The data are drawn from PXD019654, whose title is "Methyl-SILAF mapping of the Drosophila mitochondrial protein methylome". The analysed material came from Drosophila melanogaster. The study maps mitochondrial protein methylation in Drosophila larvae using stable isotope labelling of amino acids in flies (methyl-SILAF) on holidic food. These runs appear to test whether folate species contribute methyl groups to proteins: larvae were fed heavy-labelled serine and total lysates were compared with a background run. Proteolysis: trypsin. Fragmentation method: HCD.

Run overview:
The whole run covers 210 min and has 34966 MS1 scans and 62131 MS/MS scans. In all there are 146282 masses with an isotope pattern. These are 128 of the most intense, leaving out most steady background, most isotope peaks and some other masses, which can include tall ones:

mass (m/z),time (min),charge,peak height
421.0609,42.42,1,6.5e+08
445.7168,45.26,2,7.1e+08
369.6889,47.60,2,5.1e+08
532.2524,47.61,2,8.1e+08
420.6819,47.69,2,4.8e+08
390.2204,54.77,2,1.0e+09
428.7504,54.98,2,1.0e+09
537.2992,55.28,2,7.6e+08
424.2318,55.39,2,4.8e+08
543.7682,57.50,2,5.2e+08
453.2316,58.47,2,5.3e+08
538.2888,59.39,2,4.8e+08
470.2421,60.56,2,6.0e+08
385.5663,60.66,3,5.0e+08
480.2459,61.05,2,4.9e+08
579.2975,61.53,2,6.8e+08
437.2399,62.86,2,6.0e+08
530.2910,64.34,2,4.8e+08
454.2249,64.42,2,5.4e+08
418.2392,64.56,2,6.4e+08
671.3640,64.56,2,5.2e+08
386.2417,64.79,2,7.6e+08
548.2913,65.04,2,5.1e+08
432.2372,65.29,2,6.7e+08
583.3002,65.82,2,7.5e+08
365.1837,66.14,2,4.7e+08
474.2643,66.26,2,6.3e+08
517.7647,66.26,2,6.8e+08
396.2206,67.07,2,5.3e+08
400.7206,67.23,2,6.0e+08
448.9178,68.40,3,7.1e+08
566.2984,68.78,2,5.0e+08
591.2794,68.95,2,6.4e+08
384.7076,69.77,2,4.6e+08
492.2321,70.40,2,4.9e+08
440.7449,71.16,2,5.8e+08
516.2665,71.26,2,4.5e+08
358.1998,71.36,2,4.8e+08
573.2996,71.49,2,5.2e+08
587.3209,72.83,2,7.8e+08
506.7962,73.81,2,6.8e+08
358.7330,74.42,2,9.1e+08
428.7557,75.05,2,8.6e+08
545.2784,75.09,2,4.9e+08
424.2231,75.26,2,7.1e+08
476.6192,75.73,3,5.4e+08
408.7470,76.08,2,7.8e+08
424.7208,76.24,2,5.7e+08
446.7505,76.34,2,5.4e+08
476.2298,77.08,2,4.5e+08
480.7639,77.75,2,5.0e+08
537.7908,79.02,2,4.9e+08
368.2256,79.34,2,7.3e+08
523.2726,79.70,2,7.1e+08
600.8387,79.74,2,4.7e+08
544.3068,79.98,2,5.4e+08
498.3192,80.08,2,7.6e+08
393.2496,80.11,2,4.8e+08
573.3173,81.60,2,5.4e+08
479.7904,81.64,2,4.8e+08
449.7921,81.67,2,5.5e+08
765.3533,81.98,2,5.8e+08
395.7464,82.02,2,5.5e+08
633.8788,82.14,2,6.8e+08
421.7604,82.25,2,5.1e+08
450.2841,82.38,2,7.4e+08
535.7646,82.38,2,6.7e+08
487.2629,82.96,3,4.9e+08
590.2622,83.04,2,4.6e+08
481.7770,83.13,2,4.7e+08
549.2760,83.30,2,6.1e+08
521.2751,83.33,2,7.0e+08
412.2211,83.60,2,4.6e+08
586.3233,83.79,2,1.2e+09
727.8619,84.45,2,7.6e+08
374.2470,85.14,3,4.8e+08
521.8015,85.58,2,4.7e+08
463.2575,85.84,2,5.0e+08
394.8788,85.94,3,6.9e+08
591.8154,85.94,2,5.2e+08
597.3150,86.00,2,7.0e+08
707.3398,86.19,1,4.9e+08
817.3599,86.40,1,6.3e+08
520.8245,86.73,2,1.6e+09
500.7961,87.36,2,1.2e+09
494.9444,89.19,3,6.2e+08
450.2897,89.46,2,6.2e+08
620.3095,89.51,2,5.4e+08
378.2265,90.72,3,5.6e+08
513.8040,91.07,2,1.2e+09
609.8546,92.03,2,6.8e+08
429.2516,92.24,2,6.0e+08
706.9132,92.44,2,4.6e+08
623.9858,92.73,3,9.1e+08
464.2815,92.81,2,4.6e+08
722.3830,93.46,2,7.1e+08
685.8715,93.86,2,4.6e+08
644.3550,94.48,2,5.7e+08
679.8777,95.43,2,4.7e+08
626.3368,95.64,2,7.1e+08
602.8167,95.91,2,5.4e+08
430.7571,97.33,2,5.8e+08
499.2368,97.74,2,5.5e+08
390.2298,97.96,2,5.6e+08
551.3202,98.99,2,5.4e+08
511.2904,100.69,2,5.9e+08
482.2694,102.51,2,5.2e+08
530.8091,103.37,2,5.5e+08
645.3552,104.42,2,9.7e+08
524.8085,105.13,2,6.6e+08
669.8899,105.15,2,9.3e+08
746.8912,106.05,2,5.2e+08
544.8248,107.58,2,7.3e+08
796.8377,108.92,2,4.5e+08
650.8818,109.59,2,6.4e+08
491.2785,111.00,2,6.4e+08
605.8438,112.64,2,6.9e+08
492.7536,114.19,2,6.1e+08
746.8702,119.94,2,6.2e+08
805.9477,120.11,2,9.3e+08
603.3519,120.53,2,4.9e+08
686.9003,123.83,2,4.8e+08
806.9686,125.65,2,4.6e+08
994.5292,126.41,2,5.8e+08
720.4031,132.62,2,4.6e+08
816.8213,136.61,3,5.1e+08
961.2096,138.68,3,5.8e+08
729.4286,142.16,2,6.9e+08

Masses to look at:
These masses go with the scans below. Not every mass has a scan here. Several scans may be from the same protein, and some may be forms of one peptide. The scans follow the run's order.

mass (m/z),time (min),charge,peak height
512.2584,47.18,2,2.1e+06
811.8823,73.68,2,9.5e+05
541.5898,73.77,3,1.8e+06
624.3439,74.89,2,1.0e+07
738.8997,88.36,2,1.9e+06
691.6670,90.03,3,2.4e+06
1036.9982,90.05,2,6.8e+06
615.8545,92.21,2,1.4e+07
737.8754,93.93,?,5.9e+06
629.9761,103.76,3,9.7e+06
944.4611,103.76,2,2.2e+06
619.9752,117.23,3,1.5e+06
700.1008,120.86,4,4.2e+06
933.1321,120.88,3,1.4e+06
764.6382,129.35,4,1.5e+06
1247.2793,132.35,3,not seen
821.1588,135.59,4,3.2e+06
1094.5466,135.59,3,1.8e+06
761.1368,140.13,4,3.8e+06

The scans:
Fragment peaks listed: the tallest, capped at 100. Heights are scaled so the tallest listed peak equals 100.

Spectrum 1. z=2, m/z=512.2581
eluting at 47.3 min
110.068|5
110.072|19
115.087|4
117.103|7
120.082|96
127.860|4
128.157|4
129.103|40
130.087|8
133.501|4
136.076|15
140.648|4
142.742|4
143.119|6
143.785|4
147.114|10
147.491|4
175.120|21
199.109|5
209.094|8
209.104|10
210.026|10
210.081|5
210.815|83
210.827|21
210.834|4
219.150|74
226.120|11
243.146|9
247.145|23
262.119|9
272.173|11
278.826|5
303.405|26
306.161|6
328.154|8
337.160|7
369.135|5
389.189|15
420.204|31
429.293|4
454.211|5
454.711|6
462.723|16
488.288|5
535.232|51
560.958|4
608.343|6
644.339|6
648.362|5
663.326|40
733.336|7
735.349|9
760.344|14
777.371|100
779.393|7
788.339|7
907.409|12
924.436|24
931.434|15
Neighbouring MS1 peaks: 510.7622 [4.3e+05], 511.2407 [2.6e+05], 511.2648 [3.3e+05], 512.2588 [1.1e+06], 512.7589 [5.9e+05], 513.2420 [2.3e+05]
Interpretation: VFNKDNMR - 99%
Protein: Presequence protease, mitochondrial (CG3107, Q9V9E3)
Assigned peaks: 120.082 [Imm-F] | 175.120 [y1] | 219.150 [a2] | 243.146 [int(NK)] | 247.145 [b2] | 262.119 [int(FN)] | 306.161 [y2] | 389.189 [y6(2+)] | 420.204 [y3] | 454.211 [y7-NH3(2+)] | 462.723 [y7(2+)] | 535.232 [y4] | 663.326 [y5] | 760.344 [y6-NH3] | 777.371 [y6] | 907.409 [y7-NH3] | 924.436 [y7]

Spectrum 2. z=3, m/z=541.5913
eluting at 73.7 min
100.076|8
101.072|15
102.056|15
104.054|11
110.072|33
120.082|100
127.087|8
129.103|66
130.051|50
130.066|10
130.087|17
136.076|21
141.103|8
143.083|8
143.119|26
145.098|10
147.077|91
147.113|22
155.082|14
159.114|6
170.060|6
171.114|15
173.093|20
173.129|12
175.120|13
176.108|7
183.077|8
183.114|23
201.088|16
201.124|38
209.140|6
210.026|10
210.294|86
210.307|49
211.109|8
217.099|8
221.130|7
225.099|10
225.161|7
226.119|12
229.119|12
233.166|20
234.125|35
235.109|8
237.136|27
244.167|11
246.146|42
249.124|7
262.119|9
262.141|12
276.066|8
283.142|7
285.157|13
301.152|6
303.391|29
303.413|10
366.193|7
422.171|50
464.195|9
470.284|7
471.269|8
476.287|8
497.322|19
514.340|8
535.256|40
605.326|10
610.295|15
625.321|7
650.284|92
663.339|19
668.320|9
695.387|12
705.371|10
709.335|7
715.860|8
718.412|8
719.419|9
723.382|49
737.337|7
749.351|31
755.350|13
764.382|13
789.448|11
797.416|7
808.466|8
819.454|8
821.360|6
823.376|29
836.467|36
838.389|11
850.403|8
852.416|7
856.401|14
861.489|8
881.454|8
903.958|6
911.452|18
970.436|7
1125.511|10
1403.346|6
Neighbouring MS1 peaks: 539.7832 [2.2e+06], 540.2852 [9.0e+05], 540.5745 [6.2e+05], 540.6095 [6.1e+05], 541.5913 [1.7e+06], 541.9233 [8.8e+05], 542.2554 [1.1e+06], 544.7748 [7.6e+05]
Interpretation: NFVHSTSTVDIC[Carbamidomethyl]DK - 99%
Protein: Presequence protease, mitochondrial (CG3107, Q9V9E3)
Assigned peaks: 110.072 [Imm-H] | 120.082 [Imm-F] | 129.103 [y1-H2O] | 130.087 [y1-NH3] | 147.113 [y1] | 234.125 [a2] | 262.119 [b2] | 262.141 [y2] | 422.171 [y3] | 535.256 [y4] | 650.284 [y5] | 668.320 [b6-H2O] | 749.351 [y6] | 755.350 [b7-H2O] | 850.403 [y7] | 856.401 [b8-H2O] | 1125.511 [y10]

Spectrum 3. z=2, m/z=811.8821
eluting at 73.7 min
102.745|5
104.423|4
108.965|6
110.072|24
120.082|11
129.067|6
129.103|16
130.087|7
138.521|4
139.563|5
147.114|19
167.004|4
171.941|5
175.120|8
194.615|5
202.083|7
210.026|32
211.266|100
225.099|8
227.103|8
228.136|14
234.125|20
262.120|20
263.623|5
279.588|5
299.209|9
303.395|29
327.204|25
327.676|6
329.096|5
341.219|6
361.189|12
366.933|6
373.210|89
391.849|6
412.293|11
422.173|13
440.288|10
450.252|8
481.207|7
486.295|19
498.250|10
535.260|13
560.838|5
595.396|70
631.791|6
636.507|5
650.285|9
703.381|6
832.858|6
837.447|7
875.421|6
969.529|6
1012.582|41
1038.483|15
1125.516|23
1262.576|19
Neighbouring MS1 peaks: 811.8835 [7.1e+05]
Same neutral mass as scan 2, at another charge and at about the same time. Shared peaks include scan 2's b2, y1, y3, y4, y5 and y10.
Interpretation: NFVHSTSTVDIC[Carbamidomethyl]DK - 99%
Protein: Presequence protease, mitochondrial (CG3107, Q9V9E3)
Assigned peaks: 110.072 [Imm-H] | 120.082 [Imm-F] | 129.103 [y1-H2O] | 130.087 [y1-NH3] | 147.114 [y1] | 234.125 [a2] | 262.120 [b2] | 361.189 [b3] | 422.173 [y3] | 498.250 [b4] | 535.260 [y4] | 631.791 [y11(2+)] | 650.285 [y5] | 1038.483 [y9] | 1125.516 [y10] | 1262.576 [y11]

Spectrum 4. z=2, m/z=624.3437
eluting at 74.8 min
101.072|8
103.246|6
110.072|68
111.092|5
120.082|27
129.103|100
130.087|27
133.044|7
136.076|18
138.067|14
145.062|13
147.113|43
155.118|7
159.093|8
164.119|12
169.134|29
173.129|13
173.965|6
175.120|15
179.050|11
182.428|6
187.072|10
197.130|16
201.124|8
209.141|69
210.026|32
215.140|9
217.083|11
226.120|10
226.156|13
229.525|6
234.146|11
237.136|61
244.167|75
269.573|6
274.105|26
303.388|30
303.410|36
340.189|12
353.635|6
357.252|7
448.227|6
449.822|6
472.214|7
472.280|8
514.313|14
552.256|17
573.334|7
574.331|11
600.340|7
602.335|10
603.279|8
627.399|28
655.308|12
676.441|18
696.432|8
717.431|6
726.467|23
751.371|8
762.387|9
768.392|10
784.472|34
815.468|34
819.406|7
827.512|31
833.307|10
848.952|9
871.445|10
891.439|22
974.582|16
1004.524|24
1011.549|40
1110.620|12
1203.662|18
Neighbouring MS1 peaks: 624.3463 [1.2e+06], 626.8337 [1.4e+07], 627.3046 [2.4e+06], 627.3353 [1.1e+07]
Interpretation: HVSGGNPLEIPK - 99%
Protein: Presequence protease, mitochondrial (CG3107, Q9V9E3)
Assigned peaks: 110.072 [Imm-H] | 129.103 [y1-H2O] | 130.087 [y1-NH3] | 147.113 [y1] | 209.141 [a2] | 226.156 [y2-H2O] | 237.136 [b2] | 244.167 [y2] | 340.189 [int(PLE)] | 357.252 [y3] | 552.256 [b6] | 696.432 [y6] | 762.387 [b8] | 891.439 [b9] | 1004.524 [b10] | 1011.549 [y10] | 1110.620 [y11]

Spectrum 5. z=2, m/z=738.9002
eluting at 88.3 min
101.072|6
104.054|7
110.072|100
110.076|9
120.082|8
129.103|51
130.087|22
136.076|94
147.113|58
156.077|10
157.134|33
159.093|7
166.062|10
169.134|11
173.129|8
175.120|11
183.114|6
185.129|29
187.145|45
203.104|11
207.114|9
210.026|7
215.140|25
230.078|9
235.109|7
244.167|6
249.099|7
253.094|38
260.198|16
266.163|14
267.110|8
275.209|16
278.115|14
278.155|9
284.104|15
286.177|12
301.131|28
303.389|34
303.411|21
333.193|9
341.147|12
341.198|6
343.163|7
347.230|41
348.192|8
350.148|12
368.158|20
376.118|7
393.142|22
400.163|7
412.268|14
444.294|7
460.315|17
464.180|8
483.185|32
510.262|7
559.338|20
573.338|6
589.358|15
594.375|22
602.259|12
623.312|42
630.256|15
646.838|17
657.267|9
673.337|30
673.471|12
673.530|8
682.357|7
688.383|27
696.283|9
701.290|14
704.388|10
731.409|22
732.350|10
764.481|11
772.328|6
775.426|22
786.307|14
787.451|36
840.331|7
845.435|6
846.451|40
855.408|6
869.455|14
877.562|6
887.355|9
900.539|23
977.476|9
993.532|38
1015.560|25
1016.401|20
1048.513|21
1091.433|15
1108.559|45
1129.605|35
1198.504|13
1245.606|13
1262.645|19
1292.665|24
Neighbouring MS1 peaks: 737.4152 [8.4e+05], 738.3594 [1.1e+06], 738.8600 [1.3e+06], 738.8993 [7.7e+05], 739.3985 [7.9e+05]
Interpretation: LAYNDLVEFHKK - 99%
Protein: Presequence protease, mitochondrial (CG3107, Q9V9E3)
Assigned peaks: 110.072 [Imm-H] | 120.082 [Imm-F] | 129.103 [y1-H2O] | 130.087 [y1-NH3] | 136.076 [Imm-Y] | 147.113 [y1] | 157.134 [a2] | 185.129 [b2] | 275.209 [y2] | 343.163 [int(NDL)] | 348.192 [b3] | 393.142 [int(YND)] | 412.268 [y3] | 464.180 [int(AYND)] | 559.338 [y4] | 646.838 [y10(2+)] | 682.357 [y11(2+)] | 688.383 [y5] | 787.451 [y6] | 900.539 [y7] | 1015.560 [y8] | 1129.605 [y9] | 1292.665 [y10]
Looks chimeric with: TEHDFAADEISLK/2 at m/z 738.36, with 260.198 [y2] | 347.230 [y3] | 368.158 [b3] | 460.315 [y4] | 483.185 [b4] | 589.358 [y5] | 630.256 [b5] | 701.290 [b6] | 704.388 [y6] | 772.328 [b7] | 775.426 [y7] | 887.355 [b8] | 993.532 [y9] | 1016.401 [b9] | 1108.559 [y10]

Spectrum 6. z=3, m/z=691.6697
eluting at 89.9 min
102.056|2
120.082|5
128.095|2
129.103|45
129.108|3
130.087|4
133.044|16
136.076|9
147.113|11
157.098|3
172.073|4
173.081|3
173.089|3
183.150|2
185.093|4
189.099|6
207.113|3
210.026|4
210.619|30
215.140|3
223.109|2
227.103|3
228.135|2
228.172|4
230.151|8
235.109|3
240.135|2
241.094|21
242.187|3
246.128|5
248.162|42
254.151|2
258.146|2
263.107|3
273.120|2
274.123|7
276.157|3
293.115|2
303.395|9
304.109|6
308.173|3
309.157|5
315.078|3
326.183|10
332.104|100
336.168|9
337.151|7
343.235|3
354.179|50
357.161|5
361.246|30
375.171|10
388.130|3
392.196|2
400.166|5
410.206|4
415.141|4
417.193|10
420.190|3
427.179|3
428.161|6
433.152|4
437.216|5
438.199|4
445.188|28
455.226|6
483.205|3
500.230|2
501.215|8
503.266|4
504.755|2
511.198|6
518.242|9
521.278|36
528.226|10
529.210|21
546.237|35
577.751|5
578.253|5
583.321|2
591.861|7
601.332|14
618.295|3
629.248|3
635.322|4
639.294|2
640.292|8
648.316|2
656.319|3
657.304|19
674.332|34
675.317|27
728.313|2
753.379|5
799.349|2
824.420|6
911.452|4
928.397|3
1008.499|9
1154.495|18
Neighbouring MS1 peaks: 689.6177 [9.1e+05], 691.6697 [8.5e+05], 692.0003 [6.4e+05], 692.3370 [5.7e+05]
Interpretation: GAINTTQSYEPSAISNYEK - 90%
Protein: Presequence protease, mitochondrial (CG3107, Q9V9E3)
Assigned peaks: 102.056 [Imm-E] | 129.103 [y1-H2O] | 130.087 [y1-NH3] | 136.076 [Imm-Y] | 147.113 [y1] | 258.146 [y2-H2O] | 276.157 [y2] | 504.755 [y9(2+)] | 640.292 [y5] | 753.379 [y6] | 824.420 [y7] | 911.452 [y8] | 1008.499 [y9]

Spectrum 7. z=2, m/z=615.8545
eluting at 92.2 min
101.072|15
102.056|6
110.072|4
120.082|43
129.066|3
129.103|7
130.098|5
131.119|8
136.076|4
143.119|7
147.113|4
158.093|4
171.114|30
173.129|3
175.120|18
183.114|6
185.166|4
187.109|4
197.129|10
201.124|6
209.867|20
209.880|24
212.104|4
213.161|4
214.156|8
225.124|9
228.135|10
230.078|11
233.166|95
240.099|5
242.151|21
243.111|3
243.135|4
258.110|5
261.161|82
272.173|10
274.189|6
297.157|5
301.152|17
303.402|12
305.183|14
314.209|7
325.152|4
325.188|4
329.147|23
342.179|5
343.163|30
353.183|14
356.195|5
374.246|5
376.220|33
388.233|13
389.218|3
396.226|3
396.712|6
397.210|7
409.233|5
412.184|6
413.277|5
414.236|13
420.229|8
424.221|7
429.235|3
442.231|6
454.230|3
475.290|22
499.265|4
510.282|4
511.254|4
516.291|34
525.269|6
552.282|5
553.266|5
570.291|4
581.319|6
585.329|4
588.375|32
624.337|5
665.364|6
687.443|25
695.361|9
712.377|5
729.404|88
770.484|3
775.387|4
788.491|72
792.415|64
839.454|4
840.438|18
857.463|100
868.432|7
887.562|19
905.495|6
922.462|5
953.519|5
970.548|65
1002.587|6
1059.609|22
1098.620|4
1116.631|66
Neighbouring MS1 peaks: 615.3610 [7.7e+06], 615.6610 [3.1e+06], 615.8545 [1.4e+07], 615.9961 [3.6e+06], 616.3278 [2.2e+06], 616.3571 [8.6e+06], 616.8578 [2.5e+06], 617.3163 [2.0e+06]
Interpretation: LFIQNVQNVR - 99%
Protein: Presequence protease, mitochondrial (CG3107, Q9V9E3)
Assigned peaks: 101.072 [Imm-Q] | 120.082 [Imm-F] | 158.093 [y1-NH3] | 175.120 [y1] | 233.166 [a2] | 261.161 [b2] | 274.189 [y2] | 342.179 [int(QNV)] | 356.195 [int(IQN)] | 374.246 [b3] | 388.233 [y3] | 389.218 [int(FIQ)] | 429.235 [y7(2+)] | 499.265 [y4-NH3] | 516.291 [y4] | 712.377 [y6-NH3] | 729.404 [y6] | 840.438 [y7-NH3] | 857.463 [y7] | 953.519 [y8-NH3] | 970.548 [y8]
Looks chimeric with: QLQAELEQLPNATHPR/3 at m/z 615.66, with 242.151 [b2] | 272.173 [y2] | 409.233 [y3] | 510.282 [y4] | 570.291 [b5] | 581.319 [y5] | 695.361 [y6] | 792.415 [y7] | 905.495 [y8]

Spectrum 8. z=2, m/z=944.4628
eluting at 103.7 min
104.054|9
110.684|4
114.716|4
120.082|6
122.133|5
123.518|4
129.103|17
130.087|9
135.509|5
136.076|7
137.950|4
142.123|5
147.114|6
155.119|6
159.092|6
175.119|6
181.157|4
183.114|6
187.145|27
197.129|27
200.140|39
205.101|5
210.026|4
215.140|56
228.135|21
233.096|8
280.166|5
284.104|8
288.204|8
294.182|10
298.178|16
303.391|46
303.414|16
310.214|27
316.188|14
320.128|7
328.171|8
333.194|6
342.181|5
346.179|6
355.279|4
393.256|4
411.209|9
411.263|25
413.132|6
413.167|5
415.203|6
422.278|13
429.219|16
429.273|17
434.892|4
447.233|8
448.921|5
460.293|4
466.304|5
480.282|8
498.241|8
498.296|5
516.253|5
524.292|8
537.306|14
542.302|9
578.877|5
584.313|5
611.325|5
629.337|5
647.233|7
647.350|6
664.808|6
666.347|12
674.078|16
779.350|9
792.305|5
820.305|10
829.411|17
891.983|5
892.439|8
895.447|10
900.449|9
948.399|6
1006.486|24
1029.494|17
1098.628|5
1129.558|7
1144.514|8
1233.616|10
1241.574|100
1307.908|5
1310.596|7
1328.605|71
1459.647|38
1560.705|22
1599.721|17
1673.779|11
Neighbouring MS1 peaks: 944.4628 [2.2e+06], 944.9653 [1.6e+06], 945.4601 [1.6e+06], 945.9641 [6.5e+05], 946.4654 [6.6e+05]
Interpretation: LTLTMSPDEAYEDKFK - 99%
Protein: Presequence protease, mitochondrial (CG3107, Q9V9E3)
Assigned peaks: 104.054 [Imm-M] | 120.082 [Imm-F] | 129.103 [y1-H2O] | 130.087 [y1-NH3] | 136.076 [Imm-Y] | 147.114 [y1] | 187.145 [a2] | 197.129 [b2-H2O] | 205.101 [int(TM-CO)] | 215.140 [b2] | 233.096 [int(TM)] | 294.182 [y2] | 298.178 [int(TLT-H2O)] | 310.214 [b3-H2O] | 316.188 [int(TLT)] | 320.128 [int(TMS)] | 328.171 [int(LTM-H2O)] | 346.179 [int(LTM)] | 411.263 [b4-H2O] | 413.167 [int(PDEA)] | 422.278 [y3] | 429.273 [b4] | 537.306 [y4] | 542.302 [b5-H2O] | 629.337 [b6-H2O] | 647.350 [b6] | 664.808 [y11(2+)] | 666.347 [y5] | 829.411 [y6] | 900.449 [y7] | 1029.494 [y8] | 1144.514 [y9] | 1241.574 [y10] | 1310.596 [y11-H2O] | 1328.605 [y11] | 1459.647 [y12] | 1560.705 [y13] | 1673.779 [y14]

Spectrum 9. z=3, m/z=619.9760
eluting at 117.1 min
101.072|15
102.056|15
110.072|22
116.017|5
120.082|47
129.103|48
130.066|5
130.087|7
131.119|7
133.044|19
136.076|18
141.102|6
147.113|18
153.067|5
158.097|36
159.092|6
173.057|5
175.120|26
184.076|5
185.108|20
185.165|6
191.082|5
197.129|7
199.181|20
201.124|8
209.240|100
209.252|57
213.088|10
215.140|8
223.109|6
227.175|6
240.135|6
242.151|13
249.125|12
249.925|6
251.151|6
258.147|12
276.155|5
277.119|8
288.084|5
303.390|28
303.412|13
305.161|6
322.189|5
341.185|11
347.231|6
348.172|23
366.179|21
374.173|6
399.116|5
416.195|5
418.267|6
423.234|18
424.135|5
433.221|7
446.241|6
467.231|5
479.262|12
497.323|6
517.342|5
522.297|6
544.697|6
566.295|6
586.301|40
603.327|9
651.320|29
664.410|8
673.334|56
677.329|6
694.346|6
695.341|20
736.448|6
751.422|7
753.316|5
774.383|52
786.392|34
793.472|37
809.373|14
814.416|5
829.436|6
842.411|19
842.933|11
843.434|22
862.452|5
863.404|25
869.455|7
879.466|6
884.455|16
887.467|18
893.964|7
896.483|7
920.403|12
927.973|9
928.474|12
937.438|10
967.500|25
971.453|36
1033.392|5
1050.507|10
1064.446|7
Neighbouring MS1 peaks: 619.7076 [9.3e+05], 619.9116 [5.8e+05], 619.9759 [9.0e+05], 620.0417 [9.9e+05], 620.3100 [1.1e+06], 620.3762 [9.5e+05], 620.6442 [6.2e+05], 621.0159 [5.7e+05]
Interpretation: VEHISEFELTSYTFR - 99%
Protein: Presequence protease, mitochondrial (CG3107, Q9V9E3)
Assigned peaks: 102.056 [Imm-E] | 110.072 [Imm-H] | 120.082 [Imm-F] | 136.076 [Imm-Y] | 175.120 [y1] | 201.124 [a2] | 240.135 [b4(2+)] | 305.161 [y2-NH3] | 322.189 [y2] | 348.172 [b6(2+)] | 366.179 [b3] | 423.234 [y3] | 467.231 [int(EHIS)] | 479.262 [b4] | 566.295 [b5] | 586.301 [y4] | 673.334 [y5] | 677.329 [b6-H2O] | 695.341 [b6] | 774.383 [y6] | 814.416 [a7] | 842.411 [b7] | 869.455 [y7-H2O] | 887.467 [y7] | 971.453 [b8]

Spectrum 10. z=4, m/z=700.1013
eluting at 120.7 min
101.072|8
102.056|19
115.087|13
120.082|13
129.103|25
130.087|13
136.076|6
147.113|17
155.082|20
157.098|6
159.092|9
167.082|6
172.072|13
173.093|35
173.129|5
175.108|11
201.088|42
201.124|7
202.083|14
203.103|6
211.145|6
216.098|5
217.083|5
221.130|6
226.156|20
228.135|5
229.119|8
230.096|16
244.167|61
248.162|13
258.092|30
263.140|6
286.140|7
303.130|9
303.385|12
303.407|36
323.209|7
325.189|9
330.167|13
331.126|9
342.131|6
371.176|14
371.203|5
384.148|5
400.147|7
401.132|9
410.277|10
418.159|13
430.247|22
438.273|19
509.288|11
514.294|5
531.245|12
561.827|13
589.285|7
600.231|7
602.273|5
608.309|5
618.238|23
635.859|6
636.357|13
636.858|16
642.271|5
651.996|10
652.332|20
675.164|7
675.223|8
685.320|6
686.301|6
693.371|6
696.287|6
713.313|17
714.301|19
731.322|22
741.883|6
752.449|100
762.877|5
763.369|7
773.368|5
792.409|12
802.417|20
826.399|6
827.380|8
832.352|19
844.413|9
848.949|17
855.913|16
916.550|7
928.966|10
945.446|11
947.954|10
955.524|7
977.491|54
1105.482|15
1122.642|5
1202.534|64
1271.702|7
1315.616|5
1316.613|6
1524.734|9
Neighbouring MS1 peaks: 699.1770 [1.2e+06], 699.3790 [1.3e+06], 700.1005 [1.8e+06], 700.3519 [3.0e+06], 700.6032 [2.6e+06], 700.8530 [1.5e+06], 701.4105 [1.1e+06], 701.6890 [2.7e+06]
Interpretation: AESNTDLLPC[Carbamidomethyl]LTMNDVRDPPKWPK - 99%
Protein: Presequence protease, mitochondrial (CG3107, Q9V9E3)
Assigned peaks: 102.056 [Imm-E] | 129.103 [y1-H2O] | 130.087 [y1-NH3] | 147.113 [y1] | 159.092 [Imm-W] | 173.093 [a2] | 201.088 [b2] | 226.156 [y2-H2O] | 244.167 [y2] | 303.130 [int(SNT)] | 323.209 [int(PPK)] | 330.167 [int(TDL)] | 331.126 [int(ESN)] | 371.176 [int(LPC[Carbamidomethyl])] | 371.203 [int(DVR)] | 384.148 [b4-H2O] | 418.159 [int(SNTD)] | 430.247 [y3] | 509.288 [int(PPKW)] | 561.827 [y9(2+)] | 600.231 [b6-H2O] | 618.238 [b6] | 651.996 [y16(3+)] | 652.332 [y16(3+)+i] | 713.313 [b7-H2O] | 714.301 [b7-NH3] | 731.322 [b7] | 741.883 [y12(2+)] | 752.449 [y6] | 792.409 [y13(2+)] | 826.399 [b8-H2O] | 827.380 [b8-NH3] | 844.413 [b8] | 848.949 [y14(2+)] | 928.966 [y15(2+)] | 977.491 [y16(2+)] | 1122.642 [y9] | 1315.616 [b12] | 1316.613 [b12+i]

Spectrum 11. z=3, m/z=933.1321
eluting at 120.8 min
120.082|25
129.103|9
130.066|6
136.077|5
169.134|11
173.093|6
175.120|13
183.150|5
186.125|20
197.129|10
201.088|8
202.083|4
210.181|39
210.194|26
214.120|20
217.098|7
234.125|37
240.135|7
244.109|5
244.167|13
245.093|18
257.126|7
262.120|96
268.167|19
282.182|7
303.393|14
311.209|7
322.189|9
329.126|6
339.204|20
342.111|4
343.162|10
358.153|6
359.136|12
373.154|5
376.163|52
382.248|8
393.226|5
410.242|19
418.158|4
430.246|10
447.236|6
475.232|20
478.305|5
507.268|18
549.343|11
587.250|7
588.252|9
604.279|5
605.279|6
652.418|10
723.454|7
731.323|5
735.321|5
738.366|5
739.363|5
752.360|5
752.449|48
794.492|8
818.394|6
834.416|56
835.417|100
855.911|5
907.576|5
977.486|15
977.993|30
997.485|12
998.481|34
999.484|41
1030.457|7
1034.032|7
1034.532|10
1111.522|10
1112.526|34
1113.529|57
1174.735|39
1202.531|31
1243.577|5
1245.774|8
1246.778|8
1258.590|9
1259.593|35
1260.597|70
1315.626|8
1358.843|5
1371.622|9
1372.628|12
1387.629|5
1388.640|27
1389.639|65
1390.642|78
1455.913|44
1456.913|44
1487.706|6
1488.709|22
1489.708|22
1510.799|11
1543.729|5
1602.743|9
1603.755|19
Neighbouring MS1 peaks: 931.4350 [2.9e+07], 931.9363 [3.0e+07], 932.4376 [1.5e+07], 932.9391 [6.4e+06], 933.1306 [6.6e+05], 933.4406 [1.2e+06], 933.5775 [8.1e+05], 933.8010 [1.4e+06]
Same neutral mass as scan 10, in a different charge state and at about the same time. Shared peaks include that scan's b2, b7, b12, y2, y3, y6 and y16(2+).
Interpretation: AESNTDLLPC[Carbamidomethyl]LTMNDVRDPPKWPK - 90%
Protein: Presequence protease, mitochondrial (CG3107, Q9V9E3)
Assigned peaks: 129.103 [y1-H2O] | 173.093 [a2] | 201.088 [b2] | 244.167 [y2] | 430.246 [y3] | 731.323 [b7] | 752.449 [y6] | 977.486 [y16(2+)] | 977.993 [y16(2+)+i] | 1034.032 [y17(2+)] | 1034.532 [y17(2+)+i] | 1111.522 [b20-H2O(2+)] | 1315.626 [b12]
Looks chimeric with: AAPVAPIAPVALAAPAPIVR/2 at m/z 933.08, with 175.120 [y1] | 240.135 [b3] | 339.204 [b4] | 410.242 [b5] | 652.418 [y6] | 723.454 [y7] | 794.492 [y8] | 907.576 [y9] | 1174.735 [y12] | 1245.774 [y13] | 1455.913 [y15]

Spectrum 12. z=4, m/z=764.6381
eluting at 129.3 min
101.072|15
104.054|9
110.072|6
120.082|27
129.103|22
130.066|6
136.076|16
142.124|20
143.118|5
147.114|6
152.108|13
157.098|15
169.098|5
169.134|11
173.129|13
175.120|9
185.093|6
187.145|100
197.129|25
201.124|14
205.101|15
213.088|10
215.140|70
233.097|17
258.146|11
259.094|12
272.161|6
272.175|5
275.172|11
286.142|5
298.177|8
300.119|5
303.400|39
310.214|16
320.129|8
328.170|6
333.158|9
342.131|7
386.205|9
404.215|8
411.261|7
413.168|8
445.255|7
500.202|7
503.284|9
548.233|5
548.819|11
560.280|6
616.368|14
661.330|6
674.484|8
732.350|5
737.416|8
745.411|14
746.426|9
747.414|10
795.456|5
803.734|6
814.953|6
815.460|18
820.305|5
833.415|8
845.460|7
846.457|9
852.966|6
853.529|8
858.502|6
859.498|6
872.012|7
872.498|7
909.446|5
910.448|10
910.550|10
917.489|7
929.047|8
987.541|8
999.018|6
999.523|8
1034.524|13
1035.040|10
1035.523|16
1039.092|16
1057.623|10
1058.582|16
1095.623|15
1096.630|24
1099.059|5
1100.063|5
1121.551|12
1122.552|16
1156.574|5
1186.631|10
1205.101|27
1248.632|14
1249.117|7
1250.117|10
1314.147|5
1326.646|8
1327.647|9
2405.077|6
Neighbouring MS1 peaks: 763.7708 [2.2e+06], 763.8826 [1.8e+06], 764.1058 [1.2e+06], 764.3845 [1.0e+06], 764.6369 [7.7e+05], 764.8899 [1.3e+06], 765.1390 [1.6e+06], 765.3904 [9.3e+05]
Interpretation: LTLTMSPDEAYEDKFKQAELELVEQK - 99%
Protein: Presequence protease, mitochondrial (CG3107, Q9V9E3)
Assigned peaks: 101.072 [Imm-Q] | 104.054 [Imm-M] | 120.082 [Imm-F] | 129.103 [y1-H2O] | 136.076 [Imm-Y] | 147.114 [y1] | 157.098 [int(SP-CO)] | 185.093 [int(SP)] | 187.145 [a2] | 197.129 [b2-H2O] | 205.101 [int(TM-CO)] | 213.088 [int(PD)] | 215.140 [b2] | 233.097 [int(TM)] | 258.146 [y2-NH3] | 275.172 [y2] | 300.119 [int(SPD)] | 310.214 [b3-H2O] | 320.129 [int(TMS)] | 342.131 [int(PDE)] | 386.205 [y3-H2O] | 404.215 [y3] | 411.261 [b4-H2O] | 413.168 [int(PDEA)] | 503.284 [y4] | 616.368 [y5] | 745.411 [y6] | 795.456 [y13(2+)] | 803.734 [y20(3+)] | 852.966 [y14(2+)] | 858.502 [y7] | 859.498 [y7+i] | 917.489 [y15(2+)] | 987.541 [y8] | 999.018 [y16(2+)] | 999.523 [y16(2+)+i] | 1058.582 [y9] | 1099.059 [y18(2+)] | 1156.574 [y19(2+)] | 1186.631 [y10] | 1205.101 [y20(2+)] | 1314.147 [y22(2+)]

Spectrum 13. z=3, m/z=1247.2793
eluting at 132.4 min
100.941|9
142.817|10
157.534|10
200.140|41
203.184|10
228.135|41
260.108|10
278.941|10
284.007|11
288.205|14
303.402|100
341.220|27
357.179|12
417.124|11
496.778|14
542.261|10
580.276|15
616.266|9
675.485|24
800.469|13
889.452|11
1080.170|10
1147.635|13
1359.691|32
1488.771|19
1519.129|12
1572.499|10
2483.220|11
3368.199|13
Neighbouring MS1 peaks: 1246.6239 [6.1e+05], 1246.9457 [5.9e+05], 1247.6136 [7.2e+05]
Interpretation: NLIEPNFSGGYNQTTGYSSDTKDTTFVVGLQDLR via the M+2 peak - 55%; else anything else - 45%
Protein: Presequence protease, mitochondrial (CG3107, Q9V9E3), if the peptide is right
Assigned peaks: 200.140 [a2] | 228.135 [b2] | 288.205 [y2] | 341.220 [b3] | 357.179 [int(LQD)] | 800.469 [y7] | 889.452 [y16-NH3(2+)]

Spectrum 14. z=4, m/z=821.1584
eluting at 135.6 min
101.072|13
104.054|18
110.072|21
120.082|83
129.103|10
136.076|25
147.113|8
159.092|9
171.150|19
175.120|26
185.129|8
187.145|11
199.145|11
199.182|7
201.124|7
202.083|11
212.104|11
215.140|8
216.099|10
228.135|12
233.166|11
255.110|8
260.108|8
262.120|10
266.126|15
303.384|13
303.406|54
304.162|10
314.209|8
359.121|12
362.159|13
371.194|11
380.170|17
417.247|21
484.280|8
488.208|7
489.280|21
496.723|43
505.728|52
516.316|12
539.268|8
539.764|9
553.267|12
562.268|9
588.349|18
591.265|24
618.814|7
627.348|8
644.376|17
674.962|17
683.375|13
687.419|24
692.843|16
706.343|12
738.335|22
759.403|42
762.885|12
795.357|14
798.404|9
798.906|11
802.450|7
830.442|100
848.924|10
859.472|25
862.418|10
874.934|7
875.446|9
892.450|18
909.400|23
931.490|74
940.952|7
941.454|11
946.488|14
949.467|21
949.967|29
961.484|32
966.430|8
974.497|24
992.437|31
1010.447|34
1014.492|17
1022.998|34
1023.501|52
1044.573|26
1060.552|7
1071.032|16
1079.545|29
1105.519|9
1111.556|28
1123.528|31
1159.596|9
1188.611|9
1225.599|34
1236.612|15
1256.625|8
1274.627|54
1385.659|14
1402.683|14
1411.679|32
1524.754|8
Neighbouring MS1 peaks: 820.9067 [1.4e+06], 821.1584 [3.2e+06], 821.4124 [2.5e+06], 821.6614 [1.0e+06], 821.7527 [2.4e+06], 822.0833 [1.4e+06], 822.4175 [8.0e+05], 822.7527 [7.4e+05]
Interpretation: HQNPNFGNTLLFNSTALWNHDGDVVSNLR via the M+1 peak - 99%
Protein: Presequence protease, mitochondrial (CG3107, Q9V9E3)
Assigned peaks: 101.072 [Imm-Q] | 110.072 [Imm-H] | 120.082 [Imm-F] | 159.092 [Imm-W] | 171.150 [int(VV-CO)] | 175.120 [y1] | 185.129 [int(AL)] | 187.145 [int(TL-CO)] | 199.145 [int(VV)] | 202.083 [int(NS)] | 212.104 [int(NP)] | 215.140 [int(TL)] | 216.099 [int(NT)] | 228.135 [int(NL)] | 262.120 [int(NF)] | 266.126 [b2] | 362.159 [b3-H2O] | 371.194 [int(GDVV)] | 380.170 [b3] | 489.280 [y4] | 496.723 [b9-H2O(2+)] | 505.728 [b9(2+)] | 553.267 [b10-H2O(2+)] | 562.268 [b10(2+)] | 588.349 [y5] | 591.265 [b5] | 618.814 [b11(2+)] | 687.419 [y6] | 706.343 [y12(2+)] | 738.335 [b6] | 762.885 [y13(2+)] | 795.357 [b7] | 798.404 [y14(2+)] | 798.906 [y14(2+)+i] | 802.450 [y7] | 848.924 [y15(2+)] | 859.472 [y8] | 892.450 [y16(2+)] | 909.400 [b8] | 940.952 [y17-NH3(2+)] | 941.454 [y17-NH3(2+)+i] | 949.467 [y17(2+)] | 949.967 [y17(2+)+i] | 974.497 [y9] | 992.437 [b9-H2O] | 1010.447 [b9] | 1014.492 [y18-NH3(2+)] | 1022.998 [y18(2+)] | 1023.501 [y18(2+)+i] | 1071.032 [y19-NH3(2+)] | 1079.545 [y19(2+)] | 1105.519 [b10-H2O] | 1111.556 [y10] | 1123.528 [b10] | 1225.599 [y11] | 1236.612 [b11] | 1411.679 [y12] | 1524.754 [y13]

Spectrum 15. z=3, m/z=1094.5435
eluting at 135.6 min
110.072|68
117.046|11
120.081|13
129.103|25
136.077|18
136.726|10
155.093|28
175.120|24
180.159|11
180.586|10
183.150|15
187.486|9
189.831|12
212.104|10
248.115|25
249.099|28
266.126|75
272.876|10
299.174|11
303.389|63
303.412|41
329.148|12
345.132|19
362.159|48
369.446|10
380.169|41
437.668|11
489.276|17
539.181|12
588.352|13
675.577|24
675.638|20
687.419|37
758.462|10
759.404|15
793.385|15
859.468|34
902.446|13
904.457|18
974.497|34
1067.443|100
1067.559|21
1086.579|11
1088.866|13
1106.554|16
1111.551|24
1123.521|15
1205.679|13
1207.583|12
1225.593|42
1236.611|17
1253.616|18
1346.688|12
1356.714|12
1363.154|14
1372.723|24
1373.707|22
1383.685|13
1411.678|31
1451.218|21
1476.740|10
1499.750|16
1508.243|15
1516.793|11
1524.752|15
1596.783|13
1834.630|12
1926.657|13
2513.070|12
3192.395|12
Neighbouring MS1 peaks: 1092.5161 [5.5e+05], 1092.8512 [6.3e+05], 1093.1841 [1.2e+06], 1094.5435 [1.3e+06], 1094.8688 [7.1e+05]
Interpretation: HQNPNFGNTLLFNSTALWNHDGDVVSNLR via the M+1 peak - 99%
Protein: Presequence protease, mitochondrial (CG3107, Q9V9E3)
Assigned peaks: 110.072 [Imm-H] | 120.081 [Imm-F] | 175.120 [y1] | 212.104 [int(NP)] | 248.115 [b2-H2O] | 249.099 [b2-NH3] | 266.126 [b2] | 362.159 [b3-H2O] | 380.169 [b3] | 489.276 [y4] | 588.352 [y5] | 687.419 [y6] | 859.468 [y8] | 974.497 [y9] | 1111.551 [y10] | 1123.521 [b10] | 1207.583 [y11-H2O] | 1225.593 [y11] | 1236.611 [b11] | 1383.685 [b12] | 1411.678 [y12] | 1451.218 [y26(2+)] | 1499.750 [y27-NH3(2+)] | 1508.243 [y27(2+)] | 1524.752 [y13]

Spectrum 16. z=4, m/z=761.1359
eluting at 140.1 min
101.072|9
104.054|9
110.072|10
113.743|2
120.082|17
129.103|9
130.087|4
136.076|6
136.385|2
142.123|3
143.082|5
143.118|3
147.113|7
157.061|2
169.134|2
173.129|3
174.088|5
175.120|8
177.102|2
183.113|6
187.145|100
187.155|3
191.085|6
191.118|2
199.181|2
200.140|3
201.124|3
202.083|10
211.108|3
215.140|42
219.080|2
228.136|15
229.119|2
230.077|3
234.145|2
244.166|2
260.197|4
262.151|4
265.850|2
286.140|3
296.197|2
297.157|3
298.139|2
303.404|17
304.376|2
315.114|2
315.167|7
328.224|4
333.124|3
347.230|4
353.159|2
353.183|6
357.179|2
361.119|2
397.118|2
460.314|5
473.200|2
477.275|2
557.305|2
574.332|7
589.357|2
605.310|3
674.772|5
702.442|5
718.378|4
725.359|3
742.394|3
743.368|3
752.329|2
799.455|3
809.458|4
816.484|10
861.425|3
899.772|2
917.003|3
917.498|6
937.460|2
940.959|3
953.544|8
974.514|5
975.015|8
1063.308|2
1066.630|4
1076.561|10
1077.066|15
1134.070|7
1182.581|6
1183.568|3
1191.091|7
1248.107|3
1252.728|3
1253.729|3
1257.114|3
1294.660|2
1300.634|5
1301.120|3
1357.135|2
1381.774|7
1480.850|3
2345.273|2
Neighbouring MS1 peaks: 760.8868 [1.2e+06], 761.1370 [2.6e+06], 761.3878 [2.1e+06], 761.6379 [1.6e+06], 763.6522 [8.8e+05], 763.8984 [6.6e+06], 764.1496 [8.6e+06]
Interpretation: TIINSMNDGFDSQHVESVLHNLELSLK via the M+1 peak - 95%
Protein: Presequence protease, mitochondrial (CG3107, Q9V9E3)
Assigned peaks: 101.072 [Imm-Q] | 104.054 [Imm-M] | 110.072 [Imm-H] | 120.082 [Imm-F] | 129.103 [y1-H2O] | 130.087 [y1-NH3] | 147.113 [y1] | 173.129 [int(LS-CO)] | 174.088 [int(NS-CO)] | 183.113 [int(LS-H2O)] | 187.145 [a2] | 191.085 [int(SM-CO)] | 200.140 [int(IN-CO)] | 201.124 [int(LS)] | 202.083 [int(NS)] | 211.108 [int(VE-H2O)] | 215.140 [b2] | 219.080 [int(SM)] | 228.136 [int(IN)] | 229.119 [int(VE)] | 230.077 [int(ND)] | 260.197 [y2] | 297.157 [int(INS-H2O)] | 315.114 [int(NSM-H2O)] | 315.167 [int(INS)] | 328.224 [b3] | 333.124 [int(NSM)] | 347.230 [y3] | 353.159 [int(SQH)] | 357.179 [int(NLE)] | 361.119 [int(MND)] | 460.314 [y4] | 477.275 [y8(2+)] | 589.357 [y5] | 702.442 [y6] | 799.455 [y7-NH3] | 809.458 [y14(2+)] | 816.484 [y7] | 917.003 [y16(2+)] | 917.498 [y16(2+)+i] | 953.544 [y8] | 974.514 [y17(2+)] | 975.015 [y17(2+)+i] | 1066.630 [y9] | 1076.561 [y19(2+)] | 1077.066 [y19(2+)+i] | 1134.070 [y20(2+)] | 1182.581 [y21-NH3(2+)] | 1191.091 [y21(2+)] | 1248.107 [y22-NH3(2+)] | 1252.728 [y11] | 1253.729 [y11+i] | 1381.774 [y12] | 1480.850 [y13]

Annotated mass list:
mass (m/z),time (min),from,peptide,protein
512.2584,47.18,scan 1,VFNKDNMR,CG3107
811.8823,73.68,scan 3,NFVHSTSTVDIC[Carbamidomethyl]DK,CG3107
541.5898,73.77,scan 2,NFVHSTSTVDIC[Carbamidomethyl]DK,CG3107
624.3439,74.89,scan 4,HVSGGNPLEIPK,CG3107
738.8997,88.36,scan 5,LAYNDLVEFHKK,CG3107
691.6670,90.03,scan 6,GAINTTQSYEPSAISNYEK,CG3107
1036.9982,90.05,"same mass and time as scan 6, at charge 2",GAINTTQSYEPSAISNYEK,CG3107
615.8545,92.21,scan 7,LFIQNVQNVR,CG3107
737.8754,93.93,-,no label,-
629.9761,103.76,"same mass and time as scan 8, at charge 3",LTLTMSPDEAYEDKFK,CG3107
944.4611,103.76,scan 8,LTLTMSPDEAYEDKFK,CG3107
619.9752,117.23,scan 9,VEHISEFELTSYTFR,CG3107
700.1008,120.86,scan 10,AESNTDLLPC[Carbamidomethyl]LTMNDVRDPPKWPK,CG3107
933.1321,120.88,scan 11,AESNTDLLPC[Carbamidomethyl]LTMNDVRDPPKWPK,CG3107
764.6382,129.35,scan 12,LTLTMSPDEAYEDKFKQAELELVEQK,CG3107
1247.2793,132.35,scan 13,NLIEPNFSGGYNQTTGYSSDTKDTTFVVGLQDLR via the M+2 peak (uncertain),"CG3107, if the peptide is right"
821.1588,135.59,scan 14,HQNPNFGNTLLFNSTALWNHDGDVVSNLR via the M+1 peak,CG3107
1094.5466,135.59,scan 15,HQNPNFGNTLLFNSTALWNHDGDVVSNLR via the M+1 peak,CG3107
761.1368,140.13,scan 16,TIINSMNDGFDSQHVESVLHNLELSLK via the M+1 peak,CG3107

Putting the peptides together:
- Scans 1, 2, 3, 4, 5, 6, 7, 8, 9, 10, 11, 12, 14, 15 and 16: 12 peptides of Presequence protease, mitochondrial (CG3107, Q9V9E3). These scans cover residues 78-92, 257-280, 436-491, 525-550, 575-608, 775-788 and 796-822 of its 1034 residues. Scan 13 may belong here too.